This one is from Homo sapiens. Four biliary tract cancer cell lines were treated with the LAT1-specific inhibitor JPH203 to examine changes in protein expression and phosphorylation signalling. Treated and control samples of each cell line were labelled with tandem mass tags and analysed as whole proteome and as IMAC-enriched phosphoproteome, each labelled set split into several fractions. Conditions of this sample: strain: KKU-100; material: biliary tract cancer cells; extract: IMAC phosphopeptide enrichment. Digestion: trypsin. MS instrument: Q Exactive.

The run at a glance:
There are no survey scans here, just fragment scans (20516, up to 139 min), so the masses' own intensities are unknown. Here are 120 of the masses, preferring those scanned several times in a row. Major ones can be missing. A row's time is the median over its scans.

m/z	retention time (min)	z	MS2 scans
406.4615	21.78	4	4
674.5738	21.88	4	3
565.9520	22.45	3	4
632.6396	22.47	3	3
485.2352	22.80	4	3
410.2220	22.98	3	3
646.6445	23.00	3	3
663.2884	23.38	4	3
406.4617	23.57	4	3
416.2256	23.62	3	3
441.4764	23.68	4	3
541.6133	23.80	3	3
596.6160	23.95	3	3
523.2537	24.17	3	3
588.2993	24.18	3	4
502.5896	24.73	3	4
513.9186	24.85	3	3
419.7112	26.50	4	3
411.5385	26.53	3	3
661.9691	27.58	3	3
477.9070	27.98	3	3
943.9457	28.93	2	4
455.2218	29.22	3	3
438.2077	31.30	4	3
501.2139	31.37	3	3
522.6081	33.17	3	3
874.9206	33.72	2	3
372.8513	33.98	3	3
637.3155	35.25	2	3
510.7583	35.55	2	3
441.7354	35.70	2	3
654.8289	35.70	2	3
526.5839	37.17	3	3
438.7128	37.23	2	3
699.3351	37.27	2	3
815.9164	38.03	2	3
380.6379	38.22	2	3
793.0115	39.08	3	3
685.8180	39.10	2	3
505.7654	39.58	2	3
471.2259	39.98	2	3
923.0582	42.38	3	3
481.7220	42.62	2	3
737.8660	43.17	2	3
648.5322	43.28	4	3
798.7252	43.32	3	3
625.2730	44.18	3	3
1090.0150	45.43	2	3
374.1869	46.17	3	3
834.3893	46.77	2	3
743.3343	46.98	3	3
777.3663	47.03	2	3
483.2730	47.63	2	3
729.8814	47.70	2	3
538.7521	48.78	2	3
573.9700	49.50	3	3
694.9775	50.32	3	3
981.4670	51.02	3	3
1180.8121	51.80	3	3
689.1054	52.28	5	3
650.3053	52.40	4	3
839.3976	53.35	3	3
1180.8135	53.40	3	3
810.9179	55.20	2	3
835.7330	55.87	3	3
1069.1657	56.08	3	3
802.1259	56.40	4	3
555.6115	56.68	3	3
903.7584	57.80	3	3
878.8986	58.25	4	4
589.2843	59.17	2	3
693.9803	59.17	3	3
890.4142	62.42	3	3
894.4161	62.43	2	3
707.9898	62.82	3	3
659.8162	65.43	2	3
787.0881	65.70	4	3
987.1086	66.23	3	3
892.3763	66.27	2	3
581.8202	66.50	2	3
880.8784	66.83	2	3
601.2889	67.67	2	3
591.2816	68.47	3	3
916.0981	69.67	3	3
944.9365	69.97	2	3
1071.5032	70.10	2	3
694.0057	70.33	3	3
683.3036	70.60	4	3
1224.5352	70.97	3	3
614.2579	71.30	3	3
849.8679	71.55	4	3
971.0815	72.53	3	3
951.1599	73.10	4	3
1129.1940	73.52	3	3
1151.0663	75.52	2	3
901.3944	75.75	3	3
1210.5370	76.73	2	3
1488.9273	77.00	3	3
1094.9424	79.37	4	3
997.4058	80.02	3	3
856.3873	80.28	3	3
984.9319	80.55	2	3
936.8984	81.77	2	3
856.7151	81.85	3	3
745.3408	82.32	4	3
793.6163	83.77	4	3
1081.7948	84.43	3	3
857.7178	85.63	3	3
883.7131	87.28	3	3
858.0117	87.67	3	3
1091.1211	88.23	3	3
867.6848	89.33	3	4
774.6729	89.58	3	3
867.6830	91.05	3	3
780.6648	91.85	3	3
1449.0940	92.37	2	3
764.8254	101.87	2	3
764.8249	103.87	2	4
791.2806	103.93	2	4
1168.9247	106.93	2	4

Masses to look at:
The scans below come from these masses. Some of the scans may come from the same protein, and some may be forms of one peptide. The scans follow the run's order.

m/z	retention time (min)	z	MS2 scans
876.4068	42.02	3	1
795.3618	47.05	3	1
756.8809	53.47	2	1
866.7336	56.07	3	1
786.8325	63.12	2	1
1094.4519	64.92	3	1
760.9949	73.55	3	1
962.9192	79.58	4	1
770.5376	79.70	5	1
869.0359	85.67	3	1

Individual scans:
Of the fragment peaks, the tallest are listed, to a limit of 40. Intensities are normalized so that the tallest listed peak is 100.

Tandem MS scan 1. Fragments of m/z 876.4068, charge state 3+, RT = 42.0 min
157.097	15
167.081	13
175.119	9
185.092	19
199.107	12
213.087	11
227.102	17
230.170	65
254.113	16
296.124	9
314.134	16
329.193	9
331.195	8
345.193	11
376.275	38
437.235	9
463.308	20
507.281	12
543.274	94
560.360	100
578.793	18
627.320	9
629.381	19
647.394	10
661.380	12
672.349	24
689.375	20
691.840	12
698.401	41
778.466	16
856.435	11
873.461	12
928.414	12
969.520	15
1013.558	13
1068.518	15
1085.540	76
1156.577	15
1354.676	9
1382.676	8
Fragment annotation: 376.275 y1 +K[TMT6plex] | 463.308 y2 +S | 560.360 y3 +P | 647.394 y4 +S | 689.375 b4 | 345.193 b4 2+ | 873.461 b6 +PS | 437.235 b6 2+ | 1085.540 b8 +PD | 543.274 b8 2+ | 1156.577 b9 +A | 578.793 b9 2+ | 627.320 b10 2+ +P | 1382.676 b11 +E | 691.840 b11 2+ | 629.381 y4-H2O | 672.349 b4-NH3 | 856.435 b6-NH3 | 1068.518 b8-NH3 | 661.380 a4 | 1354.676 a11 | 157.097 int(PS-CO) | 167.081 int(PS-H2O) | 185.092 int(PS) | 199.107 int(EP-CO) | 213.087 int(PD) | 227.102 int(EP) | 296.124 int(SEP-H2O) | 314.134 int(SEP) | 230.170 intact tag
Peptide: [TMT6plex]-SRSEPSPDAPES[Phospho]PSSC[Carbamidomethyl]SPSK[TMT6plex]
Confidence: 0.35
Runners-up: [TMT6plex]-SRSEPSPDAPESPSS[Phospho]C[Carbamidomethyl]SPSK[TMT6plex] (0.25); [TMT6plex]-SRSEPSPDAPESPSSC[Carbamidomethyl]S[Phospho]PSK[TMT6plex] (0.20); [TMT6plex]-SRSEPSPDAPESPS[Phospho]SC[Carbamidomethyl]SPSK[TMT6plex] (0.15)
The site of the modification is ambiguous.
From: NHS-like protein 1 (NHSL1, Q5SYE7)

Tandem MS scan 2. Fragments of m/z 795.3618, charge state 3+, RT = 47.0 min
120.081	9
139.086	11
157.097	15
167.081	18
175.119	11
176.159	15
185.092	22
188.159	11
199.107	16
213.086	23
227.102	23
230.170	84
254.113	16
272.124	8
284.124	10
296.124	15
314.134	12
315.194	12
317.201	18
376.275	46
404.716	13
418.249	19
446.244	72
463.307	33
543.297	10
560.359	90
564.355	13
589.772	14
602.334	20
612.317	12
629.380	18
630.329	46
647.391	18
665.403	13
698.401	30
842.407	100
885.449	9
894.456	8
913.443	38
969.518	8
Fragment annotation: 376.275 y1 +K[TMT6plex] | 463.307 y2 +S | 560.359 y3 +P | 647.391 y4 +S | 894.456 y6 +SC[Carbamidomethyl] | 317.201 b1 +[TMT6plex]-S | 446.244 b2 +E | 543.297 b3 +P | 630.329 b4 +S | 842.407 b6 +PD | 913.443 b7 +A | 629.380 y4-H2O | 315.194 y4-H2O 2+ | 612.317 b4-H2O | 418.249 a2 | 602.334 a4 | 885.449 a7 | 157.097 int(PS-CO) | 167.081 int(PS-H2O) | 185.092 int(PS) | 199.107 int(EP-CO) | 213.086 int(PD) | 227.102 int(EP) | 254.113 int(PSS-H2O) | 272.124 int(PSS) | 284.124 int(PDA) | 296.124 int(EPS-H2O) | 314.134 int(EPS) | 230.170 intact tag
Peptide: [TMT6plex]-SEPSPDAPES[Phospho]PSSC[Carbamidomethyl]SPSK[TMT6plex]
Confidence: 0.80
Runners-up: [TMT6plex]-SEPSPDAPESPS[Phospho]SC[Carbamidomethyl]SPSK[TMT6plex] (0.15)
The site of the modification is ambiguous.
From: NHS-like protein 1 (NHSL1, Q5SYE7)

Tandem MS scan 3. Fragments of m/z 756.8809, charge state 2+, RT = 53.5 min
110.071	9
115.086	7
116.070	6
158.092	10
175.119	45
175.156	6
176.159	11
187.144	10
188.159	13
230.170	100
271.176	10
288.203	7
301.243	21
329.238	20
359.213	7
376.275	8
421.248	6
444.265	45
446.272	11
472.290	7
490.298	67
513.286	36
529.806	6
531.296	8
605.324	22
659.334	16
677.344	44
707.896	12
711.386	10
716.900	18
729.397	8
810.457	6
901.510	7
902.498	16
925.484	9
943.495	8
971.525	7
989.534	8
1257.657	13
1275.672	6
Fragment annotation: 175.119 y1 +R | 288.203 y2 +L | 329.238 b1 +[TMT6plex]-V | 444.265 b2 +D | 531.296 b3 +S | 729.397 b5 +PT | 943.495 b7 +VN[Deamidated] | 158.092 y1-NH3 | 271.176 y2-NH3 | 472.290 y4-H3PO4 | 513.286 b3-H2O | 711.386 b5-H2O | 810.457 b6-H2O | 925.484 b7-H2O | 301.243 a1 | 707.896 precursor-H3PO4 2+ | 230.170 intact tag
Peptide: [TMT6plex]-VDSPTVN[Deamidated]T[Phospho]TLR
Confidence: 0.80
Runners-up: [TMT6plex]-VDS[Phospho]PTVNTTLR isolated at M+1 (0.10)
From: Kinesin light chain 2 (KLC2, Q9H0B6)

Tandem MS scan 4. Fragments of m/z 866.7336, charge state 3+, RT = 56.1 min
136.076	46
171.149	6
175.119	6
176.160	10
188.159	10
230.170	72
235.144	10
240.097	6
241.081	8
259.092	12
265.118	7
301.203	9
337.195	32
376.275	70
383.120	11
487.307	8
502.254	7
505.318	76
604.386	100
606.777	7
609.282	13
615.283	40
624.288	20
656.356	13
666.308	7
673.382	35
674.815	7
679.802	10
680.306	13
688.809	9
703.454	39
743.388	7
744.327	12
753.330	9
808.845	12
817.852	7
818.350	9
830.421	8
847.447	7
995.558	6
Fragment annotation: 376.275 y1 +K[TMT6plex] | 505.318 y2 +E | 604.386 y3 +V | 703.454 y4 +V | 995.558 y6 +EY | 673.382 b4 | 337.195 b4 2+ | 847.447 b6 +SS | 487.307 y2-H2O | 656.356 b4-NH3 | 743.388 b5-NH3 | 830.421 b6-NH3 | 502.254 b8-H3PO4 2+ | 624.288 b10-H3PO4 2+ | 688.809 b11-H3PO4 2+ | 753.330 b12-H3PO4 2+ | 817.852 b13-H3PO4 2+ | 241.081 int(EE-H2O) | 259.092 int(EE) | 136.076 Y immonium | 230.170 intact tag | 818.350 b13-H3PO4 2+ isotope
Peptide: [TMT6plex]-RTADSSSS[Phospho]EDEEEYVVEK[TMT6plex]
Confidence: 0.55
Runners-up: [TMT6plex]-RTADSSS[Phospho]SEDEEEYVVEK[TMT6plex] (0.40)
The site of the modification is ambiguous.
From: Chromobox protein homolog 5 (CBX5, P45973)

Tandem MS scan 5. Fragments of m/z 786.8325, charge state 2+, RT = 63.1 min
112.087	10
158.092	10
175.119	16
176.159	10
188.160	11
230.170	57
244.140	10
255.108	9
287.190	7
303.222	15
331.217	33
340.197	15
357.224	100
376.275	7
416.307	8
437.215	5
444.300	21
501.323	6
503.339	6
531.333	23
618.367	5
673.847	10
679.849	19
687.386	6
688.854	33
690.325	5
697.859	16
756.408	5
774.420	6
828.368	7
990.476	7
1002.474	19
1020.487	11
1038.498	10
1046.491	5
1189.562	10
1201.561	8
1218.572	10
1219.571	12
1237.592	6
Fragment annotation: 175.119 y1 +R | 331.217 b1 +[TMT6plex]-T | 444.300 b2 +L | 531.333 b3 +S | 618.367 b4 +S | 158.092 y1-NH3 | 244.140 y2-H3PO4 | 357.224 y3-H3PO4 | 690.325 y6-H3PO4 | 687.386 b5-H3PO4 | 774.420 b6-H3PO4 | 1020.487 b8-H3PO4 | 303.222 a1 | 416.307 a2 | 503.339 a3 | 112.087 R-NH3 immonium | 230.170 intact tag
Peptide: [TMT6plex]-TLSSS[Phospho]SMDLS[Phospho]R
Confidence: 0.90
From: Kinesin light chain 2 (KLC2, Q9H0B6)

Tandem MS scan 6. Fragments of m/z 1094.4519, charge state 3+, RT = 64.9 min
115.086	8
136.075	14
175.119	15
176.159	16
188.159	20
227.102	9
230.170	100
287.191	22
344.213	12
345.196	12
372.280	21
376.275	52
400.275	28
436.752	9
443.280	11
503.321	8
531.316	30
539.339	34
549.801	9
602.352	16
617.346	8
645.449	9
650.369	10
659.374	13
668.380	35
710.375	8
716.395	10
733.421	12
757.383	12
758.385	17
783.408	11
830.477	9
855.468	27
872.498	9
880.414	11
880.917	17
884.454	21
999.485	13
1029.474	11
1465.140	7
Fragment annotation: 376.275 y1 +K[TMT6plex] | 539.339 y2 +Y | 668.380 y3 +E | 783.408 y4 +D | 884.454 y5 +T | 999.485 y6 +D | 287.191 b1 +[TMT6plex]-G | 400.275 b2 +L | 531.316 b3 +M | 602.352 b4 +A | 659.374 b5 +G | 716.395 b6 +G | 872.498 b7 +R | 436.752 b7 2+ | 549.801 b9 2+ +PE | 650.369 y3-H2O | 855.468 b7-NH3 | 758.385 b13-H3PO4 2+ | 880.414 b15-H3PO4 2+ | 372.280 a2 | 503.321 a3 | 227.102 int(PE) | 136.075 Y immonium | 230.170 intact tag | 880.917 b15-H3PO4 2+ isotope
Peptide: [TMT6plex]-GLMAGGRPEGQYS[Phospho]EDEDT[Phospho]DTDEYK[TMT6plex]
Confidence: 0.90
From: Chaperone Ric-8A (RIC8A, Q9NPQ8)

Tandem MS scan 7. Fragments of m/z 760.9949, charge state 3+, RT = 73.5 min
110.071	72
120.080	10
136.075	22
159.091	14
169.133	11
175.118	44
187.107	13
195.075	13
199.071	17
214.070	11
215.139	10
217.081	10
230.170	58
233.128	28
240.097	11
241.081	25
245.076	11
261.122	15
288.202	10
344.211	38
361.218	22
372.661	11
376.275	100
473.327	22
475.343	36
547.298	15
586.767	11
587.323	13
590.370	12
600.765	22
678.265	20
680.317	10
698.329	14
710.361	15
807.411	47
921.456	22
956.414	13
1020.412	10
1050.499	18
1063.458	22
Fragment annotation: 175.118 y1 +R | 361.218 y3 +SV | 547.298 y4 +W | 710.361 y5 +Y | 807.411 y6 +P | 921.456 y7 +N | 1050.499 y8 +E | 344.211 b1 +[TMT6plex]-N | 1020.412 b7-H3PO4 | 136.075 Y immonium | 159.091 W immonium | 230.170 intact tag
Peptide: [TMT6plex]-NSS[Phospho]M[Oxidation]DEEIENPYWSVR
Confidence: 0.60
Runners-up: [TMT6plex]-NS[Phospho]SM[Oxidation]DEEIENPYWSVR (0.40)
The site of the modification is ambiguous.
From: Dixin (DIXDC1, Q155Q3)

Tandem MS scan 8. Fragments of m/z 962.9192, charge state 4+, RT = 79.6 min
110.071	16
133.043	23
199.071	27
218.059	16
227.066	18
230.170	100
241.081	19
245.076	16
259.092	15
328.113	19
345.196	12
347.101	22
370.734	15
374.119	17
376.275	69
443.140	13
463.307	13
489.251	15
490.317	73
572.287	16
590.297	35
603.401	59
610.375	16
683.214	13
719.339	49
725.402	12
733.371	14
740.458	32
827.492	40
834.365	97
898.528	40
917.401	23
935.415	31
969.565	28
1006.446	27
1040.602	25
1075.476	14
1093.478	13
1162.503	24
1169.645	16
Fragment annotation: 376.275 y1 +K[TMT6plex] | 490.317 y2 +N | 603.401 y3 +L | 740.458 y4 +H | 370.734 y4 2+ | 827.492 y5 +S | 898.528 y6 +A | 969.565 y7 +A | 1040.602 y8 +A | 1169.645 y9 +E | 345.196 b1 +[TMT6plex]-D | 489.251 b3 +GS | 590.297 b4 +T | 719.339 b5 +E | 834.365 b6 +D | 935.415 b7 +T | 1006.446 b8 +A | 1093.478 b9 +S | 572.287 b4-H2O | 917.401 b7-H2O | 1075.476 b9-H2O | 1162.503 b10-H2O | 218.059 int(C[Carbamidomethyl]G) | 227.066 int(ED-H2O) | 241.081 int(EE-H2O) | 245.076 int(ED) | 259.092 int(EE) | 347.101 int(C[Carbamidomethyl]GE) | 374.119 int(EED) | 110.071 H immonium | 133.043 C(cam) immonium | 230.170 intact tag
Peptide: [TMT6plex]-DGSTEDTASSLC[Carbamidomethyl]GEEDT[Phospho]EDEELEAAASHLNK[TMT6plex]
Confidence: 0.45
Runners-up: [TMT6plex]-DGSTEDTASS[Phospho]LC[Carbamidomethyl]GEEDTEDEELEAAASHLNK[TMT6plex] (0.35); [TMT6plex]-DGSTEDTAS[Phospho]SLC[Carbamidomethyl]GEEDTEDEELEAAASHLNK[TMT6plex] (0.15)
The site of the modification is ambiguous.
From: Transcription factor IIIB 90 kDa subunit (BRF1, Q92994)

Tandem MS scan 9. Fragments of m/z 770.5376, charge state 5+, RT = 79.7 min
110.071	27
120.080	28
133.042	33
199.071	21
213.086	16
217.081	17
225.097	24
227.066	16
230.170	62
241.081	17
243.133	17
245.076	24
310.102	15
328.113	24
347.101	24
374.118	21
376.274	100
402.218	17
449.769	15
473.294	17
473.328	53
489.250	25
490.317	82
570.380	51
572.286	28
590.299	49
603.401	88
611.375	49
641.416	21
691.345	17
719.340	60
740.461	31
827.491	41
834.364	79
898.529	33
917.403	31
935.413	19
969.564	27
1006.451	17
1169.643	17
Fragment annotation: 376.274 y1 +K[TMT6plex] | 490.317 y2 +N | 603.401 y3 +L | 740.461 y4 +H | 827.491 y5 +S | 898.529 y6 +A | 449.769 y6 2+ | 969.564 y7 +A | 1169.643 y9 +EA | 402.218 b2 +[TMT6plex]-DG | 489.250 b3 +S | 590.299 b4 +T | 719.340 b5 +E | 834.364 b6 +D | 935.413 b7 +T | 1006.451 b8 +A | 473.294 y2-NH3 | 572.286 b4-H2O | 917.403 b7-H2O | 691.345 a5 | 199.071 int(DT-H2O) | 217.081 int(DT) | 225.097 int(SH) | 227.066 int(ED-H2O) | 243.133 int(EL) | 245.076 int(ED) | 347.101 int(C[Carbamidomethyl]GE) | 374.118 int(EED) | 110.071 H immonium | 133.042 C(cam) immonium | 230.170 intact tag
Peptide: [TMT6plex]-DGSTEDTASS[Phospho]LC[Carbamidomethyl]GEEDTEDEELEAAASHLNK[TMT6plex]
Confidence: 0.45
Runners-up: [TMT6plex]-DGSTEDTAS[Phospho]SLC[Carbamidomethyl]GEEDTEDEELEAAASHLNK[TMT6plex] (0.40); [TMT6plex]-DGSTEDTASSLC[Carbamidomethyl]GEEDT[Phospho]EDEELEAAASHLNK[TMT6plex] (0.15)
The site of the modification is ambiguous.
From: Transcription factor IIIB 90 kDa subunit (BRF1, Q92994)

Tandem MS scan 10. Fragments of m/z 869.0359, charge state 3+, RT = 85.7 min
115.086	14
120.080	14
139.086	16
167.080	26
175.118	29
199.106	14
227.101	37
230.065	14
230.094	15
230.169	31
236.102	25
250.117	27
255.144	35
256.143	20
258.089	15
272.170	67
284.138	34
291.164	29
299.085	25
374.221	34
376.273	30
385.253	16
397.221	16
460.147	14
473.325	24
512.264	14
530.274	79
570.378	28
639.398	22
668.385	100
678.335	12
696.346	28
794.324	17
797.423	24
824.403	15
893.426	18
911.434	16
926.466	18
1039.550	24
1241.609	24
Fragment annotation: 175.118 y1 +R | 272.170 y2 +P | 385.253 y3 +L | 668.385 y5 +PW | 797.423 y6 +E | 926.466 y7 +E | 1039.550 y8 +L | 1241.609 y10 +SD | 374.221 b2 +[TMT6plex]-SG | 255.144 y2-NH3 | 530.274 b4-H3PO4 | 794.324 b6-H2O | 199.106 int(EP-CO) | 227.101 int(EP) | 230.094 int(PC[Carbamidomethyl]-CO) | 256.143 int(PW-CO) | 258.089 int(PC[Carbamidomethyl]) | 284.138 int(PW) | 397.221 int(PWL) | 460.147 int(PC[Carbamidomethyl]SD) | 230.169 intact tag
Peptide: [TMT6plex]-SGSS[Phospho]PSQS[Phospho]PC[Carbamidomethyl]SDLEEPWLPR
Confidence: 0.60
Runners-up: [TMT6plex]-SGSS[Phospho]PS[Phospho]QSPC[Carbamidomethyl]SDLEEPWLPR (0.20); [TMT6plex]-SGS[Phospho]SPSQS[Phospho]PC[Carbamidomethyl]SDLEEPWLPR (0.10)
The site of the modification is ambiguous.
From: NHS-like protein 1 (NHSL1, Q5SYE7)

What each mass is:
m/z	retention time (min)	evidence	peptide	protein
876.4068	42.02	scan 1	[TMT6plex]-SRSEPSPDAPES[Phospho]PSSC[Carbamidomethyl]SPSK[TMT6plex] (site uncertain)	NHSL1
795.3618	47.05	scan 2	[TMT6plex]-SEPSPDAPES[Phospho]PSSC[Carbamidomethyl]SPSK[TMT6plex] (site uncertain)	NHSL1
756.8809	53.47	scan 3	[TMT6plex]-VDSPTVN[Deamidated]T[Phospho]TLR (modification uncertain)	KLC2
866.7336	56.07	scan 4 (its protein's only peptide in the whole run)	[TMT6plex]-RTADSSSS[Phospho]EDEEEYVVEK[TMT6plex] (site uncertain)	CBX5 (rests on one peptide)
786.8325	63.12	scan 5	[TMT6plex]-TLSSS[Phospho]SMDLS[Phospho]R	KLC2
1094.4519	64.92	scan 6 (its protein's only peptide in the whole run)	[TMT6plex]-GLMAGGRPEGQYS[Phospho]EDEDT[Phospho]DTDEYK[TMT6plex]	RIC8A (rests on one peptide)
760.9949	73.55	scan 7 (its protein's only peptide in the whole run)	[TMT6plex]-NSS[Phospho]M[Oxidation]DEEIENPYWSVR (site uncertain)	DIXDC1 (rests on one peptide)
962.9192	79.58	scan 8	[TMT6plex]-DGSTEDTASSLC[Carbamidomethyl]GEEDT[Phospho]EDEELEAAASHLNK[TMT6plex] (site uncertain)	BRF1
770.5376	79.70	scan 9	[TMT6plex]-DGSTEDTASS[Phospho]LC[Carbamidomethyl]GEEDTEDEELEAAASHLNK[TMT6plex] (site uncertain)	BRF1
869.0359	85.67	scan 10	[TMT6plex]-SGSS[Phospho]PSQS[Phospho]PC[Carbamidomethyl]SDLEEPWLPR (site uncertain)	NHSL1

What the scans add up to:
- Scans 1, 2 and 10: 3 peptides of NHS-like protein 1 (NHSL1, Q5SYE7). These scans cover residues 720-739 and 1456-1475 of its 1610 residues.
- Scans 3 and 5: 2 peptides of Kinesin light chain 2 (KLC2, Q9H0B6). These scans cover residues 443-453 and 606-616 of its 622 residues.